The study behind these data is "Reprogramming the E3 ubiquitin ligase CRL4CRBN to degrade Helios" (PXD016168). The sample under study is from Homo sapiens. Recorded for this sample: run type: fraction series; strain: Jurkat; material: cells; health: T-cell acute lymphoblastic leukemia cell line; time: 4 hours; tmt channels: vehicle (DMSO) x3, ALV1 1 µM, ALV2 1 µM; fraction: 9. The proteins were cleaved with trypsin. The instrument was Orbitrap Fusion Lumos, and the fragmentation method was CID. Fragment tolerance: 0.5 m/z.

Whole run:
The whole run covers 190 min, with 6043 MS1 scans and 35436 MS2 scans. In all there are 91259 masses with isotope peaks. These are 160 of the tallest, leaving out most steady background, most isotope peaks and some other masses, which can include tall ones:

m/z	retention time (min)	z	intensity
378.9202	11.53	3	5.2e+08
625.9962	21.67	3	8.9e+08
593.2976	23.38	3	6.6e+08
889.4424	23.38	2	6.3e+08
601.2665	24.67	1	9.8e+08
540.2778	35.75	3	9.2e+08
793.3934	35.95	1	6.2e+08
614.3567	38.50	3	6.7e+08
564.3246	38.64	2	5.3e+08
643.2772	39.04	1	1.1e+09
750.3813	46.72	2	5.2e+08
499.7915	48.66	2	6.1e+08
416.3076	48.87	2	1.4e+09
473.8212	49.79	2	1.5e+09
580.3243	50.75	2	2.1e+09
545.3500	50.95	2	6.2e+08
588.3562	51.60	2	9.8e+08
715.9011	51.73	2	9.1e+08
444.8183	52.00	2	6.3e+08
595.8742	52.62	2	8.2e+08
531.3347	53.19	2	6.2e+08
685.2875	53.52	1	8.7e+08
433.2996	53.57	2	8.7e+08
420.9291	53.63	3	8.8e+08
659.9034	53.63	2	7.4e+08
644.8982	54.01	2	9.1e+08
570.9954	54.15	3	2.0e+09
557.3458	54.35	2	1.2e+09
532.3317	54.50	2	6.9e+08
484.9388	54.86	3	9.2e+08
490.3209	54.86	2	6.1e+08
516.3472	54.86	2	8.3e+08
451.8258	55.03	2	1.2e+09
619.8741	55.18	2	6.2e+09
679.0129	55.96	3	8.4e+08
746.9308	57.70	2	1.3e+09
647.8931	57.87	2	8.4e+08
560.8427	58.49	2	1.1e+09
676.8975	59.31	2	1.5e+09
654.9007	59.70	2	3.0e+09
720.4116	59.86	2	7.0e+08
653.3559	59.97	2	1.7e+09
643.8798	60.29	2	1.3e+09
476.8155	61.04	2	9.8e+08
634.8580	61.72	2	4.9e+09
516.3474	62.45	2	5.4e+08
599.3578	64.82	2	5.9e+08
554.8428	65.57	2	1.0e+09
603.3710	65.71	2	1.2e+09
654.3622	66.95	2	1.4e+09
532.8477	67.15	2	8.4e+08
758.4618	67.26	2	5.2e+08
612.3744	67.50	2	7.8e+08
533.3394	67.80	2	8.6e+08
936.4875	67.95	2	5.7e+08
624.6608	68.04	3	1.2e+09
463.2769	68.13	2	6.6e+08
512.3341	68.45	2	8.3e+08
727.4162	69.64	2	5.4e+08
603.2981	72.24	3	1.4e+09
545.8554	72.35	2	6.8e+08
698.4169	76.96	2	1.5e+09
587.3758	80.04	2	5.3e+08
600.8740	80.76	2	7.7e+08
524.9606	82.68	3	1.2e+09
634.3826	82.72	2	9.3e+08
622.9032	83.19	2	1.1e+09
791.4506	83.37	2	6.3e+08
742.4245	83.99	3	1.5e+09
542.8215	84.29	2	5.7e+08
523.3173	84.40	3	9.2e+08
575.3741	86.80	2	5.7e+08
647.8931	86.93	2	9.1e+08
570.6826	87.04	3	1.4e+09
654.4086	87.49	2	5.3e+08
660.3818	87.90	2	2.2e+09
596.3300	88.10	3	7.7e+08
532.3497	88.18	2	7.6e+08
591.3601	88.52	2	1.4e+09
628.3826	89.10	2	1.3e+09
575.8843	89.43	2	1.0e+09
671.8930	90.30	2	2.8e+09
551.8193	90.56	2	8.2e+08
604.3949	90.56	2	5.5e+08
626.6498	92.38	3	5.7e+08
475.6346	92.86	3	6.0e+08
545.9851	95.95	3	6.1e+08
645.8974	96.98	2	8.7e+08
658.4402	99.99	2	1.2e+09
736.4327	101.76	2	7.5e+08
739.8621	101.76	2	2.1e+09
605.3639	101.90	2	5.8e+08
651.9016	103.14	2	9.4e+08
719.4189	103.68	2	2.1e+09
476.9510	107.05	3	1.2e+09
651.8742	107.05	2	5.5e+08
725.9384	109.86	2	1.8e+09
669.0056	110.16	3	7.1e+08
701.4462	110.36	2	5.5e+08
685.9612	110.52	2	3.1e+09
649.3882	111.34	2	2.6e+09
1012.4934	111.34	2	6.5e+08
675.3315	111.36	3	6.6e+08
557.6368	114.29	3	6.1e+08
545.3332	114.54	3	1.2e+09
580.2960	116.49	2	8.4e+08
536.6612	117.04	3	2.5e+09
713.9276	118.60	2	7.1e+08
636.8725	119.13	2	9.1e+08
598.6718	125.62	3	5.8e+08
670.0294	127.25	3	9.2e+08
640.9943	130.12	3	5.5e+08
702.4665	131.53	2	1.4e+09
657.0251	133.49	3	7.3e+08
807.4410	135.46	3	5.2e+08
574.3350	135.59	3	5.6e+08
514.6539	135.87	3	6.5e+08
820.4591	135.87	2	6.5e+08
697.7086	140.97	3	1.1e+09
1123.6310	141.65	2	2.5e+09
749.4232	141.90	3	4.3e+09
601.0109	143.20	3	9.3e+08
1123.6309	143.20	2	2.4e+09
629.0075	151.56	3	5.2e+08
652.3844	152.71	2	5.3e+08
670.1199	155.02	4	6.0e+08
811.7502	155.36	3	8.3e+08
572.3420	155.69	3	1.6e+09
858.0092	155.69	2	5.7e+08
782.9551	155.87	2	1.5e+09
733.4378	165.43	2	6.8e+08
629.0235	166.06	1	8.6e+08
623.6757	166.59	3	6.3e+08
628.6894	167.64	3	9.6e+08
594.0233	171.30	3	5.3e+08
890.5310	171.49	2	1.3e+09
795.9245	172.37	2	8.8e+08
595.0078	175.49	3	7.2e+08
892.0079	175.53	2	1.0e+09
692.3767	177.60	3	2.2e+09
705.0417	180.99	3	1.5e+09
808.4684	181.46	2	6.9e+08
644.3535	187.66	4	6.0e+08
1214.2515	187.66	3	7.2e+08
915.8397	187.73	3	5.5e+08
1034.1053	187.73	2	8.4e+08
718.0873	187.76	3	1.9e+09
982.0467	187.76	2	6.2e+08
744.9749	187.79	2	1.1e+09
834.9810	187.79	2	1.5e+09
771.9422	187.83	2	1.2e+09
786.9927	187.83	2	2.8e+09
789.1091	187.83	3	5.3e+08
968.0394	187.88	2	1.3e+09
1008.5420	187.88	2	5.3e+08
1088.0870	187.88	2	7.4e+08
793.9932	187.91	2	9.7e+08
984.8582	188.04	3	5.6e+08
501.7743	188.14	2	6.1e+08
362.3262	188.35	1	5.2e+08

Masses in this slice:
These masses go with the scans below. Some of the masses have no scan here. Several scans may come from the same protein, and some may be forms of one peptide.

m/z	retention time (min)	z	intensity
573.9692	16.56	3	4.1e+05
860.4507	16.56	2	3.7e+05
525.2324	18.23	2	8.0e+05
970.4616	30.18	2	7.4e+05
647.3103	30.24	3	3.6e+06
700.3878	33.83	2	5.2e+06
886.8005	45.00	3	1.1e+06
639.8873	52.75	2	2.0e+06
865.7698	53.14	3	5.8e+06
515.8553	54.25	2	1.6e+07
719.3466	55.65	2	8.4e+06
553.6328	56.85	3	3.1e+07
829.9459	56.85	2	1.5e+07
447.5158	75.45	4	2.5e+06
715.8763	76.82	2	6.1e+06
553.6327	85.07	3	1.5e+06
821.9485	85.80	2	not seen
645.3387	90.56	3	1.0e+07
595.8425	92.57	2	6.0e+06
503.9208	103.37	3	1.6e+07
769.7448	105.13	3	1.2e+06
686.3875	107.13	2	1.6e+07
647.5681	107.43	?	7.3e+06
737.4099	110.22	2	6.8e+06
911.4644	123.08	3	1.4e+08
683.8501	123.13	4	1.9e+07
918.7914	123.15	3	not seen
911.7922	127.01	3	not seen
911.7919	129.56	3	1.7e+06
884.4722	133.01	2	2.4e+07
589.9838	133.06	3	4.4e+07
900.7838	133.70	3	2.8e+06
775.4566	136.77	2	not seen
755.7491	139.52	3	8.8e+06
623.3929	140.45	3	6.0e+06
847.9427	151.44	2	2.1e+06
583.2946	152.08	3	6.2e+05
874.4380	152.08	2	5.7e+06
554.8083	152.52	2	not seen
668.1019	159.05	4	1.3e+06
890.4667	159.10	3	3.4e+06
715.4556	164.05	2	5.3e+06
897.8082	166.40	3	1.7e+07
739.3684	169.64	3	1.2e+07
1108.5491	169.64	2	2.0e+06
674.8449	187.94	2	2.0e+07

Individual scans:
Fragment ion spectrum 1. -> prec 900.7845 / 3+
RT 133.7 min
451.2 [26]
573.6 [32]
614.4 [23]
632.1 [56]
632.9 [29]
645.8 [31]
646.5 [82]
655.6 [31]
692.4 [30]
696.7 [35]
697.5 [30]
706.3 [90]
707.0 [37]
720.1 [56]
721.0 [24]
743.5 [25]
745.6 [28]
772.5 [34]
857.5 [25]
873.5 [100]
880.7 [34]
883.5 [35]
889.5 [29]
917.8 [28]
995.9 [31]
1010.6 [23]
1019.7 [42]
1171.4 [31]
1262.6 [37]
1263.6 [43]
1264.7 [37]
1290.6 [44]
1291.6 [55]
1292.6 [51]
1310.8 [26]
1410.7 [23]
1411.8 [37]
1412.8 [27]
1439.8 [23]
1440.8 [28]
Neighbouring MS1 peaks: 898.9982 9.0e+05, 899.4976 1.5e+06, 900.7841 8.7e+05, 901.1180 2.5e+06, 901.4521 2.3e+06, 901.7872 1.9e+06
Peaks accounted for: -
Proposed sequence: no confident match

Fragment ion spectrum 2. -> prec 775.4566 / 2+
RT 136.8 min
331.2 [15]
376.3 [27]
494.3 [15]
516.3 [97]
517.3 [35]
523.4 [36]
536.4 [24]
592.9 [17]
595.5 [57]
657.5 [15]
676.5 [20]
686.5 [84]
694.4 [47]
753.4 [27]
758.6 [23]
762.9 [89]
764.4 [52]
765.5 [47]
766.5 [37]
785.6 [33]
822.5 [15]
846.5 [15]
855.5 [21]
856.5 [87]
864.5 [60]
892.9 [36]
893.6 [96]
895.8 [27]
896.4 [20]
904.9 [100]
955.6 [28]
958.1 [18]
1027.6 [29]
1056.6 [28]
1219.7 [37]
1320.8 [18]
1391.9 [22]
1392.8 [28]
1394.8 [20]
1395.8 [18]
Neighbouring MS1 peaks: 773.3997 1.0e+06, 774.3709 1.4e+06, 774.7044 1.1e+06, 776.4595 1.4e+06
Peaks accounted for:
376.3	y1
523.4	y2
686.5	y3
785.6	y4
856.5	y5
955.6	y6
1056.6	y7
1219.7	y8
331.2	b1
494.3	b2
595.5	b3
694.4	b4
864.5	b6
1027.6	b7
676.5	b4-H2O
846.5	b6-H2O
Proposed sequence: (+229.16)-TYTVAVYFK(+229.16)
Assignment confidence: 99%

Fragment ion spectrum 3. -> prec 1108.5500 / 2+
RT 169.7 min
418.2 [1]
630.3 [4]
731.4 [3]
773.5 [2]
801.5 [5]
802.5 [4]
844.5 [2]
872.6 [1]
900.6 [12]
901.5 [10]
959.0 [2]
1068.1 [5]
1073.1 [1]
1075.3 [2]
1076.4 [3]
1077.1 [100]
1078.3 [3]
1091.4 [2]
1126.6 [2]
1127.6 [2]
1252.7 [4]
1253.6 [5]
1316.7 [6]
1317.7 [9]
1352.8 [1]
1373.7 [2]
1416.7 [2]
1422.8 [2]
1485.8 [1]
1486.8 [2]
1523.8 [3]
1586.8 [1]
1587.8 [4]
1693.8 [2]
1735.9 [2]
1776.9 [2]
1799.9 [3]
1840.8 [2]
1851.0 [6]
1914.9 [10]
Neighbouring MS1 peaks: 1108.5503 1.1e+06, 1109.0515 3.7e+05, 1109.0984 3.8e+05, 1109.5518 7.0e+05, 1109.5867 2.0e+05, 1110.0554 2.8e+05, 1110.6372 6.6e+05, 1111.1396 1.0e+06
Peaks accounted for:
418.2	y3
630.3	y5
731.4	y6
844.5	y7
1316.7	y11
801.5	b5
900.6	b6
1126.6	b8
1485.8	b11
802.5	b5 M+1
Proposed sequence: (+229.16)-FFGGYVPEM(+15.99)VLTPDDQR
Assignment confidence: 90%

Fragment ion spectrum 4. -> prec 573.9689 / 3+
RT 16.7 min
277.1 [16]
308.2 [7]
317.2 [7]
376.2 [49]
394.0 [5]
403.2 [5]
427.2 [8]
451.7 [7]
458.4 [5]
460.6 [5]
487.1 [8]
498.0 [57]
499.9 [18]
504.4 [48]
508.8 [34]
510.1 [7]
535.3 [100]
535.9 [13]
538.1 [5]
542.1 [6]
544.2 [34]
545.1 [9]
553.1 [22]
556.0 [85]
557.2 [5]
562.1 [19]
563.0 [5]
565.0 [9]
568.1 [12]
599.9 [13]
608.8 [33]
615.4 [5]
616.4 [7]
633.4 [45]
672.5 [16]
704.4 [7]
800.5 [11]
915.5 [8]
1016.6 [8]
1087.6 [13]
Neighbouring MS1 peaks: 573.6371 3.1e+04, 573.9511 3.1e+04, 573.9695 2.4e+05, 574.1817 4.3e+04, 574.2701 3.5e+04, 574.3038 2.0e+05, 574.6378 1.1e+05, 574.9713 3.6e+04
Peaks accounted for:
376.2	y1
504.4	y2
633.4	y3
317.2	y3^2+
704.4	y4
403.2	y5^2+
672.5	b4
800.5	b5
915.5	b6
458.4	b6^2+
1016.6	b7
508.8	b7^2+
1087.6	b8
544.2	b8^2+
608.8	b9^2+
615.4	y3-H2O
616.4	y3-NH3
451.7	y6-H2O^2+
499.9	b7-H2O^2+
535.3	b8-H2O^2+
599.9	b9-H2O^2+
568.1	prec-H2O^3+
Proposed sequence: (+229.16)-NDNVQDTAEQK(+229.16)
Assignment confidence: 99%

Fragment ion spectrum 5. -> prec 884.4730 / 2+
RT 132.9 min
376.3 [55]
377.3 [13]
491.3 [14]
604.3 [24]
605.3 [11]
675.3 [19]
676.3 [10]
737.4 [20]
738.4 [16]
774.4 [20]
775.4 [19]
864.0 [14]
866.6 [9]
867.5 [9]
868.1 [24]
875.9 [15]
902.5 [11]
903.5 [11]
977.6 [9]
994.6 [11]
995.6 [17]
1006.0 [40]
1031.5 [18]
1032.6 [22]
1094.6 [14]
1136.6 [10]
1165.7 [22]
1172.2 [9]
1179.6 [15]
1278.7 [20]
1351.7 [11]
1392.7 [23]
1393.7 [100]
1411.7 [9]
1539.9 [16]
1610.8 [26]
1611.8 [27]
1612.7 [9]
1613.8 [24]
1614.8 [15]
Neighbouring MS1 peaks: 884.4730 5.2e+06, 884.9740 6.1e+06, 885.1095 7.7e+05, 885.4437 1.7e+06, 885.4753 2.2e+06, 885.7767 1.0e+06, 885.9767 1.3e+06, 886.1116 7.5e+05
Peaks accounted for:
376.3	y1
491.3	y2
737.4	y4
866.6	y5
994.6	y6
604.3	b4
675.3	b5
774.4	b6
902.5	b7
1031.5	b8
1392.7	b11
977.6	y6-NH3
377.3	y1 M+1
605.3	b4 M+1
676.3	b5 M+1
Proposed sequence: (+229.16)-GMGEAVQEFVDK(+229.16)
Assignment confidence: 99%

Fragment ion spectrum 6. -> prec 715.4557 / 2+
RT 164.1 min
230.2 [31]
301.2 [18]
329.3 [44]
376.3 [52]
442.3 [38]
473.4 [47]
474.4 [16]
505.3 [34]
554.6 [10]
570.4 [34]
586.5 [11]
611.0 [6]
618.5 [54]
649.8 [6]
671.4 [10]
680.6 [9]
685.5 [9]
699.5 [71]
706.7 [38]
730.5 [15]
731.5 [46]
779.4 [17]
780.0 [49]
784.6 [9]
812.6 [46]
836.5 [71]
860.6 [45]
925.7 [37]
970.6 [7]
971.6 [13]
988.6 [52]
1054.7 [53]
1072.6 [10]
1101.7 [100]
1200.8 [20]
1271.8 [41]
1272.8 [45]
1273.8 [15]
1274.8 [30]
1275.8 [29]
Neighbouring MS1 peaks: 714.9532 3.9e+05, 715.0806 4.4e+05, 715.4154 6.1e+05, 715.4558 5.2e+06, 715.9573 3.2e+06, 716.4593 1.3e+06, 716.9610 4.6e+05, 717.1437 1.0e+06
Peaks accounted for:
376.3	y1
505.3	y2
618.5	y3
731.5	y4
860.6	y5
988.6	y6
1101.7	y7
329.3	b1
442.3	b2
570.4	b3
699.5	b4
812.6	b5
925.7	b6
1054.7	b7
970.6	y6-H2O
971.6	y6-NH3
301.2	a1
671.4	a4
784.6	a5
706.7	prec-H2O^2+
Proposed sequence: (+229.16)-VLQEILEK(+229.16)
Assignment confidence: 99%

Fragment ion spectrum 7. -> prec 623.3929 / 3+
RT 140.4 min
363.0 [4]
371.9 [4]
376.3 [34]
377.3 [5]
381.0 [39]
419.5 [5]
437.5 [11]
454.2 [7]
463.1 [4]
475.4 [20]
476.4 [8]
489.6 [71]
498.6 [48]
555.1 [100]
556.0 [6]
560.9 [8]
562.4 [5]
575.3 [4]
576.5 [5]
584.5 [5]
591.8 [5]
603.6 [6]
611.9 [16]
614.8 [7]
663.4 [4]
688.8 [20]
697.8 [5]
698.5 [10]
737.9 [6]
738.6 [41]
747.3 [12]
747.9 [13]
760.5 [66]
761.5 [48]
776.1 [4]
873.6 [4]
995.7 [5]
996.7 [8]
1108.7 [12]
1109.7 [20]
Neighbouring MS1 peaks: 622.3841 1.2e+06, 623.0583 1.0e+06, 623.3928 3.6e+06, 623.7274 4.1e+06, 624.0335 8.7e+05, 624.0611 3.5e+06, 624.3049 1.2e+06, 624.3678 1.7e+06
Peaks accounted for:
376.3	y1
475.4	y2
576.5	y3
760.5	y5
381.0	y5^2+
873.6	y6
437.5	y6^2+
584.5	b4
419.5	b7^2+
463.1	b8^2+
995.7	b9
498.6	b9^2+
1108.7	b10
555.1	b10^2+
603.6	b11^2+
747.3	b14^2+
489.6	b9-H2O^2+
688.8	b13-H2O^2+
377.3	y1 M+1
476.4	y2 M+1
Proposed sequence: (+229.16)-VVGVPVGSALPSTVK(+229.16)
Assignment confidence: 99%

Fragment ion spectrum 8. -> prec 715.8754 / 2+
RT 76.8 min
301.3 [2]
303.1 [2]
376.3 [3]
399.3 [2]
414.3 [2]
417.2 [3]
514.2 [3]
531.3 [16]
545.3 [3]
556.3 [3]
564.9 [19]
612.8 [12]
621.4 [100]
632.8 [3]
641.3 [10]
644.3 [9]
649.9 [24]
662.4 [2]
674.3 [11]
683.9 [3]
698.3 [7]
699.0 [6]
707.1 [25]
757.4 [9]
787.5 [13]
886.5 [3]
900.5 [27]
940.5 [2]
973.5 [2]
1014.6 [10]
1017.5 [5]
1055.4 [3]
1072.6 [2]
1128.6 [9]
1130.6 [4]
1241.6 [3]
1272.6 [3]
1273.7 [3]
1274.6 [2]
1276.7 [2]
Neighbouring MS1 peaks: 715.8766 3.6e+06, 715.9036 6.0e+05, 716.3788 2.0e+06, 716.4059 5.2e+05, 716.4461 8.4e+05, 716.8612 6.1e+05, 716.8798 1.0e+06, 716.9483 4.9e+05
Peaks accounted for:
303.1	y3
417.2	y4
531.3	y5
644.3	y6
757.4	y7
886.5	y8
973.5	y9
545.3	b3
674.3	b4
787.5	b5
900.5	b6
1014.6	b7
1128.6	b8
1241.6	b9
399.3	y4-H2O
514.2	y5-NH3
707.1	prec-H2O^2+
Proposed sequence: (+229.16)-NNSELLNNLGN
Assignment confidence: 99%

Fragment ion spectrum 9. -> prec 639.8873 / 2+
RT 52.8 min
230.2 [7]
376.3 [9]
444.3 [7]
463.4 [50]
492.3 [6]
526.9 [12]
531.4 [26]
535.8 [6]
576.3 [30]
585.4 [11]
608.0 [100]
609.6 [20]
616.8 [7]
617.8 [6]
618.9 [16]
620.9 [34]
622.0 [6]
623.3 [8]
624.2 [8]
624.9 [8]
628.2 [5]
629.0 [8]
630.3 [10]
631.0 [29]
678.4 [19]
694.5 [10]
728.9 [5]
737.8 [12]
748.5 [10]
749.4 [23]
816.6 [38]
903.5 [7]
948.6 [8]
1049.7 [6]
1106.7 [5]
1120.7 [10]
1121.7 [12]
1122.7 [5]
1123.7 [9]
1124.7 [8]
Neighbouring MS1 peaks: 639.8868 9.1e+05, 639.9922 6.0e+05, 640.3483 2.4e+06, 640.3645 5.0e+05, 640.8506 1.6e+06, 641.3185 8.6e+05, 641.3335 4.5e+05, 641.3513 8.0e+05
Peaks accounted for:
376.3	y1
463.4	y2
748.5	y5
948.6	y7
531.4	b3
816.6	b6
903.5	b7
631.0	prec-H2O^2+
Proposed sequence: (+229.16)-TSLLGDSK(+229.16)
Assignment confidence: 85%

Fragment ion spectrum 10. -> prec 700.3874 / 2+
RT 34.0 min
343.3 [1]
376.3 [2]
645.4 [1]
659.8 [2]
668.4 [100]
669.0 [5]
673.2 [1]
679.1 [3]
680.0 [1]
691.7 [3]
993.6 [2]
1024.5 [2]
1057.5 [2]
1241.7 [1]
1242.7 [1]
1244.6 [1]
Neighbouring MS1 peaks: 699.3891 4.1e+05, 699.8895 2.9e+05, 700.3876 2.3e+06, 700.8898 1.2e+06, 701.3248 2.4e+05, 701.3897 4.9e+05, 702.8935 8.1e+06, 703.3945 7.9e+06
Peaks accounted for:
376.3	y1
668.4	y3
343.3	b1
1024.5	b6
691.7	prec-H2O^2+
Proposed sequence: (+229.16)-LM(+15.99)QNYEK(+229.16)
Assignment confidence: 60%

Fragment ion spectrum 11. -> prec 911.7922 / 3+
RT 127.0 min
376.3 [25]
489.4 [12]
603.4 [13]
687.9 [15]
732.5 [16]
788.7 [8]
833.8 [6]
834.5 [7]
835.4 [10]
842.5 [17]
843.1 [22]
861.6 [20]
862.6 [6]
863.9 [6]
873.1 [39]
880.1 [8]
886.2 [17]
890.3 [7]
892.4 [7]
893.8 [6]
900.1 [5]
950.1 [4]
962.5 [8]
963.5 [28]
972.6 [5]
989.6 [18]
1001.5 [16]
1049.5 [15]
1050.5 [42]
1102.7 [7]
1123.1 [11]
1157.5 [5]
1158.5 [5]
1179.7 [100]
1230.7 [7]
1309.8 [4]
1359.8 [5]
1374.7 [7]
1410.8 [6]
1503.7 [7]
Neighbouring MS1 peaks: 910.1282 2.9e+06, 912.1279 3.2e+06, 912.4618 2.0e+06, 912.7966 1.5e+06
Peaks accounted for:
376.3	y1
489.4	y2
603.4	y3
732.5	y4
861.6	y5
989.6	y6
1102.7	y7
1230.7	y8
1359.8	y9
842.5	y12^2+
886.2	y13^2+
950.1	y15^2+
835.4	b5
892.4	b6
963.5	b7
1050.5	b8
1374.7	b11
687.9	b11^2+
1503.7	b12
873.1	b14^2+
1001.5	b16^2+
1123.1	b18^2+
1179.7	b19^2+
972.6	y6-NH3
863.9	b14-H2O^2+
862.6	y5 M+1
Proposed sequence: (+229.16)-N(+0.98)C(+57.02)GC(+57.02)LGASPNLEQLQEENLK(+229.16)
Assignment confidence: 95%

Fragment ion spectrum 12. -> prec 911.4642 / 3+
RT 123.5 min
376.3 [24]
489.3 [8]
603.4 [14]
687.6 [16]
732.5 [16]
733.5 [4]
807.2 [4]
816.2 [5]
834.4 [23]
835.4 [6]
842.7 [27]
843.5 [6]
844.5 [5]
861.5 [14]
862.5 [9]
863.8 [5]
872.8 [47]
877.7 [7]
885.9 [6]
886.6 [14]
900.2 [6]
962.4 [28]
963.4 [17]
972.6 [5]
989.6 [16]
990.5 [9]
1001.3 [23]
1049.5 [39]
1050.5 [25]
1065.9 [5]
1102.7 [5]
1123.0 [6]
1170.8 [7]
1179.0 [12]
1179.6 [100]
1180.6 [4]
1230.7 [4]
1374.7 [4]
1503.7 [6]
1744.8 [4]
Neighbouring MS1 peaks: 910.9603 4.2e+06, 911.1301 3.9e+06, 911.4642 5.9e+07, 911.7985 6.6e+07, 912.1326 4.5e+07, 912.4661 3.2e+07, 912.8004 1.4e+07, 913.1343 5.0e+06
Against scan 11, the neutral mass is about 0.98 Da lighter. The peaks in common include scan 11's y3, y4, y5, y6, y7, y8, y12^2+ and y13^2+.
Peaks accounted for:
376.3	y1
489.3	y2
603.4	y3
732.5	y4
861.5	y5
989.6	y6
1102.7	y7
1230.7	y8
842.7	y12^2+
885.9	y13^2+
834.4	b5
962.4	b7
1049.5	b8
687.6	b11^2+
816.2	b13^2+
872.8	b14^2+
1001.3	b16^2+
1179.0	b19^2+
972.6	y6-NH3
733.5	y4 M+1
835.4	b5 M+1
862.5	y5 M+1
963.4	b7 M+1
990.5	y6 M+1
1050.5	b8 M+1
Proposed sequence: (+229.16)-NC(+57.02)GC(+57.02)LGASPNLEQLQEENLK(+229.16)
Assignment confidence: 99%

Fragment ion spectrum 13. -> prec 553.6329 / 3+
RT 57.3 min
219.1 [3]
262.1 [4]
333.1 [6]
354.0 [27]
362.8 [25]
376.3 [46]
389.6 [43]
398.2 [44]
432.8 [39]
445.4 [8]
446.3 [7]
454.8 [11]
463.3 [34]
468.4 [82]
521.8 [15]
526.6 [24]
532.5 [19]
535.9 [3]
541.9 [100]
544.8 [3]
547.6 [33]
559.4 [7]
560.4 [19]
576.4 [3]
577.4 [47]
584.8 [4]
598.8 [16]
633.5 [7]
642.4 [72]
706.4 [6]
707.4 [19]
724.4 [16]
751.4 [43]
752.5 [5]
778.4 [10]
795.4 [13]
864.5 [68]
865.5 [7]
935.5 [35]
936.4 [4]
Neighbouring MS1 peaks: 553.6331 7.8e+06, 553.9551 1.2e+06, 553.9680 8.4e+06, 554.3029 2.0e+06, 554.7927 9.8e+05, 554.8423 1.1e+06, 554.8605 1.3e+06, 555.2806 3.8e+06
Peaks accounted for:
376.3	y1
463.3	y2
577.4	y3
724.4	y4
362.8	y4^2+
795.4	y5
398.2	y5^2+
454.8	y6^2+
751.4	b5
864.5	b6
432.8	b6^2+
935.5	b7
468.4	b7^2+
541.9	b8^2+
598.8	b9^2+
445.4	y2-H2O
559.4	y3-H2O
560.4	y3-NH3
706.4	y4-H2O
707.4	y4-NH3
778.4	y5-NH3
547.6	prec-H2O^3+
752.5	b5 M+1
865.5	b6 M+1
936.4	b7 M+1
Proposed sequence: (+229.16)-FTDSAIAM(+15.99)NSK(+229.16)
Assignment confidence: 99%

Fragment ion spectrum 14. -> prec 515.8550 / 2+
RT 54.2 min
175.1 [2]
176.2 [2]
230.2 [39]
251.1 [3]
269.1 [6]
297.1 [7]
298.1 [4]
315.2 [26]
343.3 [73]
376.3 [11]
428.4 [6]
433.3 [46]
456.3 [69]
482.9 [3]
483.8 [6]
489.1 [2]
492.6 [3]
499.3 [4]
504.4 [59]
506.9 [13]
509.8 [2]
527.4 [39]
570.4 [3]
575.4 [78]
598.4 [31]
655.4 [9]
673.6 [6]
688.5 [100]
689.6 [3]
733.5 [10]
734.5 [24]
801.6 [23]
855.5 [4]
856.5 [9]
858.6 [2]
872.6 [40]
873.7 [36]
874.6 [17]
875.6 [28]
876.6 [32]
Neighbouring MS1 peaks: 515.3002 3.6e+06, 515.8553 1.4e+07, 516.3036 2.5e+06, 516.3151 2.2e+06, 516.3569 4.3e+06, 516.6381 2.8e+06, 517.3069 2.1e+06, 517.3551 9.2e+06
Peaks accounted for: -
Proposed sequence: no peptide assigned

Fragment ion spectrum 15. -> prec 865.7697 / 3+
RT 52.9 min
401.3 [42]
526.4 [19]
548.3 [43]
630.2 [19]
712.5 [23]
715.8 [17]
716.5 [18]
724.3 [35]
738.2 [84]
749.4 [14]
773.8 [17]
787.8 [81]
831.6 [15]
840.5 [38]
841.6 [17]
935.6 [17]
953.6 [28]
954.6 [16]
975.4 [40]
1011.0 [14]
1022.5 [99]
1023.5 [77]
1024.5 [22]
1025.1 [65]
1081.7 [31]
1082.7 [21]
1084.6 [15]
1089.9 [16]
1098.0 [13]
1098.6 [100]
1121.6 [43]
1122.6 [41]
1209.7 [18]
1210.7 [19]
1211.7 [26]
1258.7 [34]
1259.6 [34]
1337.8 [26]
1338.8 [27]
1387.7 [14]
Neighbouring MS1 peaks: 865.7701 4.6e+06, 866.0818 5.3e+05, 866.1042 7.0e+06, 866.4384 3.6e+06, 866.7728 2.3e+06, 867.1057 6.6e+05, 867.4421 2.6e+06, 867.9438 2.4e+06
Peaks accounted for:
401.3	y3
548.3	y4
1022.5	y8
1121.6	y9
1258.7	y10
630.2	y10^2+
526.4	b4
712.5	b6
840.5	b7
953.6	b8
1081.7	b9
1209.7	b10
1337.8	b11
787.8	b13^2+
975.4	b16^2+
738.2	b12^2+ or y19^3+
935.6	y7 or b8-H2O
841.6	b7 M+1
954.6	b8 M+1
1023.5	y8 M+1
1082.7	b9 M+1
1259.6	y10 M+1
1338.8	b11 M+1
Proposed sequence: (+229.16)-GPAAGEQLQQQHVSC(+57.02)QVFPER
Assignment confidence: 99%

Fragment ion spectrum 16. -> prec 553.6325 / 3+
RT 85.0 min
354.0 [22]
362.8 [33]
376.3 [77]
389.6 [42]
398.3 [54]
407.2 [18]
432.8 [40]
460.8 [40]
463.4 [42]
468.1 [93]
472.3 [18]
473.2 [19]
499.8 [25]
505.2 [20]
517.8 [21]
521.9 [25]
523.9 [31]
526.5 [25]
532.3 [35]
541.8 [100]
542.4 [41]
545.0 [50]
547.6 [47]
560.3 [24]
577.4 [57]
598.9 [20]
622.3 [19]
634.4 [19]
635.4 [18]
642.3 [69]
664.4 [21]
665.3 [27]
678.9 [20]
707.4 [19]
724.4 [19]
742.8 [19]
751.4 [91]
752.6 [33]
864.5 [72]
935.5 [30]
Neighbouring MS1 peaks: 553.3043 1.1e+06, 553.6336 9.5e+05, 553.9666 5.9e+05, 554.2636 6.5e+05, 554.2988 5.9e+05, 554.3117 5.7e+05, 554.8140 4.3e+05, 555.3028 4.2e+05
The same precursor as scan 13, but 28 min later. Shared peaks include scan 13's b8^2+, b9^2+, y1, y2, y3, y4, y4^2+ and y5^2+.
Peaks accounted for:
376.3	y1
463.4	y2
577.4	y3
724.4	y4
362.8	y4^2+
398.3	y5^2+
751.4	b5
864.5	b6
432.8	b6^2+
935.5	b7
468.1	b7^2+
541.8	b8^2+
598.9	b9^2+
560.3	y3-NH3
707.4	y4-NH3
642.3	b10^2+ or y10^2+
547.6	prec-H2O^3+
Proposed sequence: (+229.16)-FTDSAIAM(+15.99)NSK(+229.16)
Assignment confidence: 99%

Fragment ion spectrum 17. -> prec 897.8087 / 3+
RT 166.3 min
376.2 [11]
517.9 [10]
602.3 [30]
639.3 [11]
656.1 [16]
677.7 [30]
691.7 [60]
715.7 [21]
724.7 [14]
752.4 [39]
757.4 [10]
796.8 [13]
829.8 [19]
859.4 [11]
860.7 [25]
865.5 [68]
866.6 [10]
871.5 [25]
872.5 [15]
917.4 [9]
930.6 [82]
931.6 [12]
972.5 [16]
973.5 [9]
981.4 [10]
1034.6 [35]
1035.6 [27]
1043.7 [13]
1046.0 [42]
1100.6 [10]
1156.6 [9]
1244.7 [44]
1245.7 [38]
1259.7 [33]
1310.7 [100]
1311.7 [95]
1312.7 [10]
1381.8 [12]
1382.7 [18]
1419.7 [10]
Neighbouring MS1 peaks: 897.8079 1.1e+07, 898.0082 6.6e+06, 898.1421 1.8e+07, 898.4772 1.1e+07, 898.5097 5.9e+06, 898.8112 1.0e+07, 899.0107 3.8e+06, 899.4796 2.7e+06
Peaks accounted for:
602.3	y5
859.4	y7
972.5	y8
1100.6	y9
1310.7	y11
656.1	y11^2+
724.7	y12^2+
829.8	y14^2+
757.4	b4
871.5	b5
1034.6	b6
517.9	b6^2+
1244.7	b8
1381.8	b9
691.7	b9^2+
796.8	b11^2+
860.7	b12^2+
917.4	b13^2+
981.4	b14^2+
1046.0	b15^2+
872.5	b5 M+1
973.5	y8 M+1
1035.6	b6 M+1
1245.7	b8 M+1
1311.7	y11 M+1
Proposed sequence: (+229.16)-EVWLNYPLHPLQLQEPNTDR
Assignment confidence: 99%

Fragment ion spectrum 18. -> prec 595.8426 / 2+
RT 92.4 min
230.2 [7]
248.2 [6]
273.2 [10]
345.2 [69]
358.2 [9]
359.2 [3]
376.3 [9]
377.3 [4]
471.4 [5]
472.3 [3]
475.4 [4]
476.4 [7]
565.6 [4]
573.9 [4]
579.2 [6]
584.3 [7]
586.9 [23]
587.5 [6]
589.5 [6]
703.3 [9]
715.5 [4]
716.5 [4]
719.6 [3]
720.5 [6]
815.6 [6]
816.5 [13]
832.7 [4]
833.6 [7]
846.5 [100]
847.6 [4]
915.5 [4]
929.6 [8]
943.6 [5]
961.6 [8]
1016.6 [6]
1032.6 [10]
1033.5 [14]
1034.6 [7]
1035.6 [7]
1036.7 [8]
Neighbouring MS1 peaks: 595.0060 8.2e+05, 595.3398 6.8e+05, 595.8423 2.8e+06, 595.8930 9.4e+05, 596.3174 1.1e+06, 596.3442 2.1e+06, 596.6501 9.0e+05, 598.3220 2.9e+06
Peaks accounted for:
715.5	y6
846.5	y7
345.2	b1
476.4	b2
703.3	b4
816.5	b5
929.6	b6
1016.6	b7
471.4	y4-NH3
584.3	y5-H2O
358.2	y3-NH3 or y6^2+
586.9	prec-H2O^2+
847.6	y7 M+1
Proposed sequence: (+229.16)-N(+0.98)MINIISR
Assignment confidence: 99%

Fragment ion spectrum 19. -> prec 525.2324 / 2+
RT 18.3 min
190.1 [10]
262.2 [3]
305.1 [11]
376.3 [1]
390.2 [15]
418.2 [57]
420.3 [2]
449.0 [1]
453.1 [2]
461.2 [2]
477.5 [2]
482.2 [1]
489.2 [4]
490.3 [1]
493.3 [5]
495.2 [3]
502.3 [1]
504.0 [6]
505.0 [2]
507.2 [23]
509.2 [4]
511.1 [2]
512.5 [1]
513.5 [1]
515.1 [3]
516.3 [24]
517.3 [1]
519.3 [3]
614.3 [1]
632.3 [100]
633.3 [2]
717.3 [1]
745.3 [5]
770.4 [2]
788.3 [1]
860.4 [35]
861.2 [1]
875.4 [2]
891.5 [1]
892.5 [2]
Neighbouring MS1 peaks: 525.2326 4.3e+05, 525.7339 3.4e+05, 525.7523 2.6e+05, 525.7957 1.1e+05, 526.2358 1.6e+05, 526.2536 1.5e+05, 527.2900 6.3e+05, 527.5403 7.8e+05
Peaks accounted for:
262.2	y2
632.3	y6
745.3	y7
860.4	y8
190.1	b1
305.1	b2
418.2	b3
515.1	b4
717.3	b6
788.3	b7
770.4	b7-H2O
390.2	a3
516.3	prec-H2O^2+
633.3	y6 M+1
Proposed sequence: (+42.01)-M(+15.99)DLPDSASR
Assignment confidence: 99%

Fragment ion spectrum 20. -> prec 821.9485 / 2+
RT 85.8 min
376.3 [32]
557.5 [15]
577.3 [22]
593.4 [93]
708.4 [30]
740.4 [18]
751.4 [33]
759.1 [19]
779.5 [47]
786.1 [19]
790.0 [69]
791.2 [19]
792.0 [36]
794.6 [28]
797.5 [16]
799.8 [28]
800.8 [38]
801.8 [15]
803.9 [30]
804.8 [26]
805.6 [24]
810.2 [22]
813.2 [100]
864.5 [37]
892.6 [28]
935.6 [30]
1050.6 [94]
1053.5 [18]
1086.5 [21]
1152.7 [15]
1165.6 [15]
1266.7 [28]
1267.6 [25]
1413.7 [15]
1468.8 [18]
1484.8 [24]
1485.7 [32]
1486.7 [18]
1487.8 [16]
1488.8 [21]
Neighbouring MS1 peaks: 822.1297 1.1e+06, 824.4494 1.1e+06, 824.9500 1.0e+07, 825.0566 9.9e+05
Against scan 16, the neutral mass is about 15.99 Da lighter. Recurring here: scan 16's b5, b6, b7, y1 and y3. Shifted by that mass: that scan's y4 to 708.4.
Peaks accounted for:
376.3	y1
577.3	y3
708.4	y4
779.5	y5
892.6	y6
1050.6	y8
1165.6	y9
1266.7	y10
593.4	b3
751.4	b5
864.5	b6
935.6	b7
1152.7	a9
813.2	prec-H2O^2+
1267.6	y10 M+1
Proposed sequence: (+229.16)-FTDSAIAMNSK(+229.16)
Assignment confidence: 99%

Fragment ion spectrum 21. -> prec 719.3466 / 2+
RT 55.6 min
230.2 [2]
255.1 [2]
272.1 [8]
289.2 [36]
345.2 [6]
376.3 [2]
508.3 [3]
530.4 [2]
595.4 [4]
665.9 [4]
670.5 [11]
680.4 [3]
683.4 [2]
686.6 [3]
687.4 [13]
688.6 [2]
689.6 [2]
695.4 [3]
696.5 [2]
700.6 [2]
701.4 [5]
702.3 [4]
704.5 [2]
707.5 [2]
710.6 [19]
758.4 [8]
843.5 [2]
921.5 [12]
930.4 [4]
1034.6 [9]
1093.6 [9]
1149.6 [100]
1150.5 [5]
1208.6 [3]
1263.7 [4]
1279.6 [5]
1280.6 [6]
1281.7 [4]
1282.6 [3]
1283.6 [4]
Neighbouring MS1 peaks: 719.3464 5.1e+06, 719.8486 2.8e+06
Peaks accounted for:
289.2	y2
680.4	y5
843.5	y6
930.4	y7
1093.6	y8
345.2	b1
508.3	b2
595.4	b3
758.4	b4
921.5	b5
1034.6	b6
1149.6	b7
1263.7	b8
272.1	y2-NH3
710.6	prec-H2O^2+
1150.5	b7 M+1
Proposed sequence: (+229.16)-DYSYYLDNR
Assignment confidence: 99%

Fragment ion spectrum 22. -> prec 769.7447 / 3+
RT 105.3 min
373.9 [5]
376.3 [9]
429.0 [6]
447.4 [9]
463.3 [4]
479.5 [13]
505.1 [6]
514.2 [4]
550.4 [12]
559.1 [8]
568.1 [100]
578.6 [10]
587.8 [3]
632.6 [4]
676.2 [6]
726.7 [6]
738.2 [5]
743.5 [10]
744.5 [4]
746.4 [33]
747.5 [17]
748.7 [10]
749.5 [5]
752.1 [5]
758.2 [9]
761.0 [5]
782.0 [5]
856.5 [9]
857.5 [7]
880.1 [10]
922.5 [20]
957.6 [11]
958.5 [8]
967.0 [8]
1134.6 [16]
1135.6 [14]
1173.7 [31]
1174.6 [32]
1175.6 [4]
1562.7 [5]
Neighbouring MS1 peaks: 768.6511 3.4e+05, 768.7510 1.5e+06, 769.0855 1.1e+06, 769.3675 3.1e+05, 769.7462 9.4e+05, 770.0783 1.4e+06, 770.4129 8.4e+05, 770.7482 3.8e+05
Peaks accounted for:
376.3	y1
463.3	y2
550.4	y3
746.4	y5
373.9	y5^2+
1134.6	y9
568.1	y9^2+
676.2	y11^2+
726.7	y12^2+
743.5	b5
856.5	b6
429.0	b6^2+
957.6	b7
479.5	b7^2+
1173.7	b9
738.2	b12^2+
578.6	b9-H2O^2+
744.5	b5 M+1
747.5	y5 M+1
958.5	b7 M+1
1135.6	y9 M+1
Proposed sequence: (+229.16)-EVDGLLTSEPM(+15.99)GSPVSSK(+229.16)
Assignment confidence: 99%

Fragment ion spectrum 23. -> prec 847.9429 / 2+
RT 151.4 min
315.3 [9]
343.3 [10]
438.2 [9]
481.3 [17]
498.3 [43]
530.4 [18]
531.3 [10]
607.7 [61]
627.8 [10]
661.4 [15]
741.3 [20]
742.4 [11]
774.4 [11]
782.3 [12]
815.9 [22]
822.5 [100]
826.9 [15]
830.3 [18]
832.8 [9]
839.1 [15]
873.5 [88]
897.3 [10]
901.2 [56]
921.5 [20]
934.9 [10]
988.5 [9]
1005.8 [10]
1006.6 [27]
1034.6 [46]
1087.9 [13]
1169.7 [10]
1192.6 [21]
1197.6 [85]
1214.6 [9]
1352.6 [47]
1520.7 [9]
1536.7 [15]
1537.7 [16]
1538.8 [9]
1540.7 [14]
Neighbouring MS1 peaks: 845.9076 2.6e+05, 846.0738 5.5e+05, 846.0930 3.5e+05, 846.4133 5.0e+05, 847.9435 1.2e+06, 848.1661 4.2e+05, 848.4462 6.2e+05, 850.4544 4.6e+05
Peaks accounted for:
498.3	y4
661.4	y5
774.4	y6
873.5	y7
988.5	y8
1192.6	y10
1352.6	y11
343.3	b1
822.5	b5
921.5	b6
1034.6	b7
1197.6	b8
1520.7	b11
481.3	y4-NH3
315.3	a1
1169.7	a8
839.1	prec-H2O^2+
Proposed sequence: (+229.16)-IC(+57.02)GFDVLYPPER
Assignment confidence: 99%

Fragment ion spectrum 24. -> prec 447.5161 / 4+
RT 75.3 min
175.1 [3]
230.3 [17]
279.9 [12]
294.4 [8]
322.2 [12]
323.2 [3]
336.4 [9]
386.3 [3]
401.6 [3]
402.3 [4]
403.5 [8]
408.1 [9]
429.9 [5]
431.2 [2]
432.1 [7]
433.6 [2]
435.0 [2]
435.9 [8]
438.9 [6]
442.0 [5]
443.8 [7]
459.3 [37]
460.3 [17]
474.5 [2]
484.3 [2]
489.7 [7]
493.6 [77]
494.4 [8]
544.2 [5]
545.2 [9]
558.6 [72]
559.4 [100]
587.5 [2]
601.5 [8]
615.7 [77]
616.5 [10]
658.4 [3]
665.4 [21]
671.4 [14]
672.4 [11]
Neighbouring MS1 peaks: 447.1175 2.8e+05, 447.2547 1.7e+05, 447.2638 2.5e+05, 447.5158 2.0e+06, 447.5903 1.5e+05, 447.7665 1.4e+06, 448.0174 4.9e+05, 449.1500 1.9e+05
Peaks accounted for:
175.1	y1
322.2	y2
459.3	y3
230.3	y3^2+
279.9	y4^2+
671.4	y5
336.4	y5^2+
587.5	b1
294.4	b1^2+
386.3	b3^2+
493.6	b5^2+
615.7	b7^2+
665.4	b8^2+
558.6	b6^2+ or y4
Proposed sequence: (+229.16)-K(+229.16)PSDVMLVHFR
Assignment confidence: 99%

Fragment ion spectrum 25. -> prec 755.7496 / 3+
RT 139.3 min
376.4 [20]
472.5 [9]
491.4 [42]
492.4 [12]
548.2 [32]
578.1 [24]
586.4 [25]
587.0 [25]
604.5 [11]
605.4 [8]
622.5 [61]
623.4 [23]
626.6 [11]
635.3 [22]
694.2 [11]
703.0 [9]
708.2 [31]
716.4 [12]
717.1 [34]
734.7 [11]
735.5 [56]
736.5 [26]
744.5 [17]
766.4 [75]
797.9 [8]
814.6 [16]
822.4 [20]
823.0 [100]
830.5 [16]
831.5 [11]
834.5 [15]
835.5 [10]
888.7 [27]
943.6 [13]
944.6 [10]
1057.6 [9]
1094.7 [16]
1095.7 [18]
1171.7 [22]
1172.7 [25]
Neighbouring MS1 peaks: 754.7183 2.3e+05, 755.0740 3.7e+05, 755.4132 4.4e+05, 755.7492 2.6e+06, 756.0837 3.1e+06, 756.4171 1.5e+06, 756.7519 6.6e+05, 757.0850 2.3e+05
Peaks accounted for:
376.4	y1
491.4	y2
622.5	y3
735.5	y4
834.5	y5
1094.7	y7
548.2	y7^2+
830.5	b7
943.6	b8
472.5	b8^2+
1057.6	b9
1171.7	b10
586.4	b10^2+
716.4	b12^2+
766.4	b13^2+
822.4	b14^2+
492.4	y2 M+1
623.4	y3 M+1
736.5	y4 M+1
831.5	b7 M+1
835.5	y5 M+1
944.6	b8 M+1
Proposed sequence: (+229.16)-QGTAGSVINNPYVIMDK(+229.16)
Assignment confidence: 99%

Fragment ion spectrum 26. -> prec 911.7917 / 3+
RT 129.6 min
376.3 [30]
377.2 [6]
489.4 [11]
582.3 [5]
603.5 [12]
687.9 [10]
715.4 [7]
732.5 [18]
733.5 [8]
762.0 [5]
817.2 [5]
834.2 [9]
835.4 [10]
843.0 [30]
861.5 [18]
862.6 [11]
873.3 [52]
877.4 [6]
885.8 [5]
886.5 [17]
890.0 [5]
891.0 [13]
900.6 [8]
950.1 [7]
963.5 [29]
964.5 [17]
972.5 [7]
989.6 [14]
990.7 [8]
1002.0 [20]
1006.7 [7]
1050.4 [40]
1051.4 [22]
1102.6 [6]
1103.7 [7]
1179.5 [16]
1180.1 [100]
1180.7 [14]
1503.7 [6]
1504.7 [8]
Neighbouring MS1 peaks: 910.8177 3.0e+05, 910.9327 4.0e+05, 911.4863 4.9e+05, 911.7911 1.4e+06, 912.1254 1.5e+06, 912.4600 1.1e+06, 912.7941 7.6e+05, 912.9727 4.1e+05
Same precursor as scan 11, but 3 min later. The peaks in common include that scan's y1, y2, y3, y4, y5, y6, y7 and y15^2+.
Peaks accounted for:
376.3	y1
489.4	y2
603.5	y3
732.5	y4
861.5	y5
989.6	y6
1102.6	y7
950.1	y15^2+
1006.7	y16^2+
835.4	b5
963.5	b7
1050.4	b8
687.9	b11^2+
1503.7	b12
873.3	b14^2+
1179.5	b19^2+
715.4	y4-NH3
972.5	y6-NH3
377.2	y1 M+1
733.5	y4 M+1
862.6	y5 M+1
964.5	b7 M+1
990.7	y6 M+1
1051.4	b8 M+1
Proposed sequence: (+229.16)-N(+0.98)C(+57.02)GC(+57.02)LGASPNLEQLQEENLK(+229.16)
Assignment confidence: 80%
Alternatives: (+229.16)-NC(+57.02)GC(+57.02)LGASPN(+0.98)LEQLQEENLK(+229.16) [15%]
Positional isomers that this scan does not fully resolve.

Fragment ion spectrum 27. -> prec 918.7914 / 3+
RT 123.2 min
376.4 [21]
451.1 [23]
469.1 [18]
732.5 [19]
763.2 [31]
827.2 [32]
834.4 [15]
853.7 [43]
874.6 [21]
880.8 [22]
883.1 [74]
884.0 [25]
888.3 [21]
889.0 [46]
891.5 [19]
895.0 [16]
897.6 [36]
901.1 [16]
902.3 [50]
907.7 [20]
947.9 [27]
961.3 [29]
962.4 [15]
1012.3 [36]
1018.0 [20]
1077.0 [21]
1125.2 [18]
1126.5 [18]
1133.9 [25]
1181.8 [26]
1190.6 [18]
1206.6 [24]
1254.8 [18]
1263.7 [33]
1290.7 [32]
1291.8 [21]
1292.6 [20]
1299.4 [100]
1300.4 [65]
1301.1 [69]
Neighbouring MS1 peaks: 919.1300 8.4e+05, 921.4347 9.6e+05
Peaks accounted for:
376.4	y1
732.5	y4
853.7	y12^2+
961.3	y15^2+
1018.0	y16^2+
1126.5	y18^2+
1206.6	y19^2+
834.4	b5
891.5	b6
763.2	b12^2+
827.2	b13^2+
947.9	b15^2+
1012.3	b16^2+
1133.9	b18^2+
874.6	b14-H2O^2+
Proposed sequence: (+229.16)-NC(+57.02)GC(+57.02)LGASPNLEQLQEENLK(+229.16) with a sodium ion in place of a proton (+21.982 Da) (unlocalised)
Assignment confidence: 40%

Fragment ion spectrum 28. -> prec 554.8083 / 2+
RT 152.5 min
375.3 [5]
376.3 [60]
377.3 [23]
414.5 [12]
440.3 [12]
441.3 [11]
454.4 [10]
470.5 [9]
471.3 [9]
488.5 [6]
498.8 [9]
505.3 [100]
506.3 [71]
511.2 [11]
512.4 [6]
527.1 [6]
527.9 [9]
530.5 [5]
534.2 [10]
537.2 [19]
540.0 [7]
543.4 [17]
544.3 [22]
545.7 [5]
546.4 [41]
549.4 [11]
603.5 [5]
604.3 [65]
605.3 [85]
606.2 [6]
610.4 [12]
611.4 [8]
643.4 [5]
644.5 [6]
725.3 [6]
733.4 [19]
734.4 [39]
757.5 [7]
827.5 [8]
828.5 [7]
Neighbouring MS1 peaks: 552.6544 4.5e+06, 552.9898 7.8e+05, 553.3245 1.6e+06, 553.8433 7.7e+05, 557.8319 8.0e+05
Peaks accounted for: -
Proposed sequence: none found

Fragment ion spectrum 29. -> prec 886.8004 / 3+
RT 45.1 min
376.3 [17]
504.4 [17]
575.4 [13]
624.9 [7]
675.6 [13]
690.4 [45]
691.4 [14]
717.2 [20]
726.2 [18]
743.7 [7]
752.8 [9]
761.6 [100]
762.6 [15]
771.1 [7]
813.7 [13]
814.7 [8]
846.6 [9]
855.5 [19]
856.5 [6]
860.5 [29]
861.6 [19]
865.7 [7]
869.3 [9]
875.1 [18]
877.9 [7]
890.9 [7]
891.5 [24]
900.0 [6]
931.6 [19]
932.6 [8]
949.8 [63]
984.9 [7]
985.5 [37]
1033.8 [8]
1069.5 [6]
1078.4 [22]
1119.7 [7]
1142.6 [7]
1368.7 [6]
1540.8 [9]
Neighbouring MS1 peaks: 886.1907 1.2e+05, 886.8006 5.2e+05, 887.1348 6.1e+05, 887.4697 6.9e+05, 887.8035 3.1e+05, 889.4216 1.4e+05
Peaks accounted for:
376.3	y1
504.4	y2
575.4	y3
690.4	y4
860.5	y6
931.6	y7
1119.7	y9
813.7	b15^2+
900.0	b17^2+
949.8	b18^2+
984.9	b19^2+
1078.4	b21^2+
624.9	b11-H2O^2+
675.6	b12-H2O^2+
726.2	b13-H2O^2+
855.5	b16-H2O^2+
890.9	b17-H2O^2+
761.6	b14-H2O^2+ or y5
691.4	y4 M+1
861.6	y6 M+1
932.6	y7 M+1
Proposed sequence: (+229.16)-GTTTNATSTTTTTASTAVADAQK(+229.16)
Assignment confidence: 90%

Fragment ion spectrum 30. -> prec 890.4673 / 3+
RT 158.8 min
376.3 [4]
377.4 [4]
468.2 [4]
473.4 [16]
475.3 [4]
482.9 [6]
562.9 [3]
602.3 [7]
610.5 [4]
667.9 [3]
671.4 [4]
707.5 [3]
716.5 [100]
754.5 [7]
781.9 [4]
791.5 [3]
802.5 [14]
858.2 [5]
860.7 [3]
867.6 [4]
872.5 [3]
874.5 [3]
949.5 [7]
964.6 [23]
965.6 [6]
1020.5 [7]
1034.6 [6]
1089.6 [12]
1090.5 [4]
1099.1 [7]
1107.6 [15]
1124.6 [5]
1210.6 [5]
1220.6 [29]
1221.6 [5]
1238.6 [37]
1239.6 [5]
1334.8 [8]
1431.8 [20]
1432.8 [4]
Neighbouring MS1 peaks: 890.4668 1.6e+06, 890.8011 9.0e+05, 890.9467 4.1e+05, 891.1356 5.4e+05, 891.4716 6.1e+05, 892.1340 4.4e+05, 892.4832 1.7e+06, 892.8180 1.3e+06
Peaks accounted for:
376.3	y1
473.4	y2
610.5	y3
754.5	y5
867.6	y6
964.6	y7
482.9	y7^2+
1124.6	y8
562.9	y8^2+
1334.8	y10
667.9	y10^2+
1431.8	y11
716.5	y11^2+
781.9	y12^2+
1034.6	y17^2+
602.3	b3
802.5	b5
949.5	b6
1020.5	b7
1107.6	b8
1238.6	b9
1099.1	b18^2+
707.5	y11-H2O^2+
671.4	b4-H2O
1089.6	b8-H2O
1220.6	b9-H2O
1210.6	a9
965.6	y7 M+1
1090.5	b8-H2O M+1
1239.6	b9 M+1
Proposed sequence: (+229.16)-QEDSLFASMPPLC(+57.02)PIGSHPK(+229.16)
Assignment confidence: 99%

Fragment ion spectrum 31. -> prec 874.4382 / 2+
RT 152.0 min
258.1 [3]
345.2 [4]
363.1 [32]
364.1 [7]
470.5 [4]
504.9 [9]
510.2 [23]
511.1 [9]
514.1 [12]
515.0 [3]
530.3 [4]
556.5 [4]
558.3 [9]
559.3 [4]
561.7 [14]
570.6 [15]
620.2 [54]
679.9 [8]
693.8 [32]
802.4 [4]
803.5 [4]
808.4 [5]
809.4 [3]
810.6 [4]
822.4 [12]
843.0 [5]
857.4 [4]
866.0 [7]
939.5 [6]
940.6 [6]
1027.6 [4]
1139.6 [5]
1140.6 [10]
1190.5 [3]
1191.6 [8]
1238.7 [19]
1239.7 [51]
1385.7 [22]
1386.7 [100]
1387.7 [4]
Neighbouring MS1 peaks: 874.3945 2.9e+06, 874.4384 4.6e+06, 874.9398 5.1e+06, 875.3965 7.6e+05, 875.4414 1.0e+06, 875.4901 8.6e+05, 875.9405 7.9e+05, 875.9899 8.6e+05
Peaks accounted for:
363.1	y3
510.2	y4
1190.5	y10
345.2	b1
558.3	b3
802.4	b5
939.5	b6
514.1	b7^2+
1139.6	b8
570.6	b8^2+
1238.7	b9
620.2	b9^2+
1385.7	b10
822.4	b12^2+
1386.7	y12-NH3
504.9	b7-H2O^2+
530.3	a3
693.8	b10^2+ or y12-H2O^2+
364.1	y3 M+1
511.1	y4 M+1
559.3	b3 M+1
1387.7	y12-NH3 M+1
Proposed sequence: (+229.16)-DNVPFHSLVFPC(+57.02)S
Assignment confidence: 99%

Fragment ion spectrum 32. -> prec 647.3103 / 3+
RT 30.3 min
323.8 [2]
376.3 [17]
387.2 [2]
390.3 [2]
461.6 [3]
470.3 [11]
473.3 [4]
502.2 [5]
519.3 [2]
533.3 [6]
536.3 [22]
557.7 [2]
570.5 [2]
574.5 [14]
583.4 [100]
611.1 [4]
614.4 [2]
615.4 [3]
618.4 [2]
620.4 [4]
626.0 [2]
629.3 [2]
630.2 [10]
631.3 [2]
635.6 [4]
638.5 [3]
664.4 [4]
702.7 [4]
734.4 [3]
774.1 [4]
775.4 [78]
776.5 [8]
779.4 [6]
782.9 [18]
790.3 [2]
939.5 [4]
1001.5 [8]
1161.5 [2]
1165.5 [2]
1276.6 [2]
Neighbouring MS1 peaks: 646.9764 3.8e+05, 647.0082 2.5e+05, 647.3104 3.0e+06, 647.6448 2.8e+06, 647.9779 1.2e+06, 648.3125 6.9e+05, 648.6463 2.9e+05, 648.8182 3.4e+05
Peaks accounted for:
376.3	y1
536.3	y2
664.4	y3
779.4	y4
390.3	y4^2+
939.5	y5
470.3	y5^2+
1165.5	y7
583.4	y7^2+
533.3	b3
775.4	b5
1001.5	b7
1161.5	b8
1276.6	b9
782.9	b11^2+
574.5	y7-H2O^2+
630.2	b9-H2O^2+ or b9-NH3^2+
776.5	b5 M+1
Proposed sequence: (+229.16)-SSELEPEC(+57.02)DQC(+57.02)K(+229.16)
Assignment confidence: 99%

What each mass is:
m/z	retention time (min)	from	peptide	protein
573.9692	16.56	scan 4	(+229.16)-NDNVQDTAEQK(+229.16)	FAS
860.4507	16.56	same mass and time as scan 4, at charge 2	(+229.16)-NDNVQDTAEQK(+229.16)	FAS
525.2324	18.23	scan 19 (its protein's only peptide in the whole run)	(+42.01)-M(+15.99)DLPDSASR	KXD1 (rests on one peptide)
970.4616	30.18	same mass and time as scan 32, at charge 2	(+229.16)-SSELEPEC(+57.02)DQC(+57.02)K(+229.16)	MEGF9
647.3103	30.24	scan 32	(+229.16)-SSELEPEC(+57.02)DQC(+57.02)K(+229.16)	MEGF9
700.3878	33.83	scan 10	(+229.16)-LM(+15.99)QNYEK(+229.16) (uncertain)	DDX10, if the peptide is right
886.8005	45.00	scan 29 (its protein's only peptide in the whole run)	(+229.16)-GTTTNATSTTTTTASTAVADAQK(+229.16)	SAP30BP (rests on one peptide)
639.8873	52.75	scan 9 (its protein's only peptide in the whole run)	(+229.16)-TSLLGDSK(+229.16)	OSBPL8 (rests on one peptide)
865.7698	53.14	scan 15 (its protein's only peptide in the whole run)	(+229.16)-GPAAGEQLQQQHVSC(+57.02)QVFPER	ATP23 (rests on one peptide)
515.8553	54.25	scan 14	no label	-
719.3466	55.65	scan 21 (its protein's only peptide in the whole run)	(+229.16)-DYSYYLDNR	POLI (rests on one peptide)
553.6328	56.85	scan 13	(+229.16)-FTDSAIAM(+15.99)NSK(+229.16)	ATXN2L
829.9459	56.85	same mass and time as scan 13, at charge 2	(+229.16)-FTDSAIAM(+15.99)NSK(+229.16)	ATXN2L
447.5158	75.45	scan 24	(+229.16)-K(+229.16)PSDVMLVHFR	ATXN2L
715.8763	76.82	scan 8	(+229.16)-NNSELLNNLGN	MARS1
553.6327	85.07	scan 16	(+229.16)-FTDSAIAM(+15.99)NSK(+229.16)	ATXN2L
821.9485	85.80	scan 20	(+229.16)-FTDSAIAMNSK(+229.16)	ATXN2L
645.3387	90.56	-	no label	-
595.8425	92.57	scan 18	(+229.16)-N(+0.98)MINIISR	RARS1
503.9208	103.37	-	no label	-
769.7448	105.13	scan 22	(+229.16)-EVDGLLTSEPM(+15.99)GSPVSSK(+229.16)	ATXN2L
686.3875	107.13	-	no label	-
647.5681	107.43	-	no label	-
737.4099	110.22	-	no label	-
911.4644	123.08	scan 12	(+229.16)-NC(+57.02)GC(+57.02)LGASPNLEQLQEENLK(+229.16)	RARS1
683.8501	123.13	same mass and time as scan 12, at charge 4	(+229.16)-NC(+57.02)GC(+57.02)LGASPNLEQLQEENLK(+229.16)	RARS1
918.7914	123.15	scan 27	(+229.16)-NC(+57.02)GC(+57.02)LGASPNLEQLQEENLK(+229.16) and a sodium ion in place of a proton (+21.982 Da), position not fixed by the fragments (only a guess)	RARS1, if the peptide is right
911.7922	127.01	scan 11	(+229.16)-N(+0.98)C(+57.02)GC(+57.02)LGASPNLEQLQEENLK(+229.16)	RARS1
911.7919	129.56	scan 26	(+229.16)-N(+0.98)C(+57.02)GC(+57.02)LGASPNLEQLQEENLK(+229.16) (site uncertain)	RARS1
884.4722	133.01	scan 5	(+229.16)-GMGEAVQEFVDK(+229.16)	MRE11
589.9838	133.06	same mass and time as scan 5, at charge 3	(+229.16)-GMGEAVQEFVDK(+229.16)	MRE11
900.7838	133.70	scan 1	no label	-
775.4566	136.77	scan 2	(+229.16)-TYTVAVYFK(+229.16)	DROSHA
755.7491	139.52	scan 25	(+229.16)-QGTAGSVINNPYVIMDK(+229.16)	YEATS2
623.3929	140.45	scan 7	(+229.16)-VVGVPVGSALPSTVK(+229.16)	YEATS2
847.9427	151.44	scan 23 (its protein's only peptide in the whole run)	(+229.16)-IC(+57.02)GFDVLYPPER	SMOX (rests on one peptide)
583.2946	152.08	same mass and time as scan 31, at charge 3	(+229.16)-DNVPFHSLVFPC(+57.02)S	MARS1
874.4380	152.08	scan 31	(+229.16)-DNVPFHSLVFPC(+57.02)S	MARS1
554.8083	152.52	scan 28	no label	-
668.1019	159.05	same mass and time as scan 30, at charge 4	(+229.16)-QEDSLFASMPPLC(+57.02)PIGSHPK(+229.16)	YEATS2
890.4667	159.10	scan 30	(+229.16)-QEDSLFASMPPLC(+57.02)PIGSHPK(+229.16)	YEATS2
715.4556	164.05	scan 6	(+229.16)-VLQEILEK(+229.16)	YEATS2
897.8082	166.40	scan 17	(+229.16)-EVWLNYPLHPLQLQEPNTDR	DROSHA
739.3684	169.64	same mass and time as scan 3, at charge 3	(+229.16)-FFGGYVPEM(+15.99)VLTPDDQR	MARS1
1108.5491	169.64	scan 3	(+229.16)-FFGGYVPEM(+15.99)VLTPDDQR	MARS1
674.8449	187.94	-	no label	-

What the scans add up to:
- Scans 2 and 17: 2 peptides of Ribonuclease 3 (DROSHA, Q9NRR4). These scans cover residues 1076-1095 and 1297-1305 of its 1374 residues.
- Scans 3, 8 and 31: 3 peptides of Methionine--tRNA ligase, cytoplasmic (MARS1, P56192). These scans cover residues 555-567, 642-652 and 664-680 of its 900 residues.
- Scans 6, 7, 25 and 30: 4 peptides of YEATS domain-containing protein 2 (YEATS2, Q9ULM3). These scans cover residues 488-504, 553-572, 650-664 and 1204-1211 of its 1422 residues.
- Scans 11, 12, 18 and 26: 2 peptides of Arginine--tRNA ligase, cytoplasmic (RARS1, P54136). These scans cover residues 31-50 and 72-79 of its 660 residues. Scan 27 may belong here too.
- Scans 13, 16, 20, 22 and 24: 3 peptides of Ataxin-2-like protein (ATXN2L, Q8WWM7). These scans cover residues 186-196, 208-218 and 582-599 of its 1075 residues.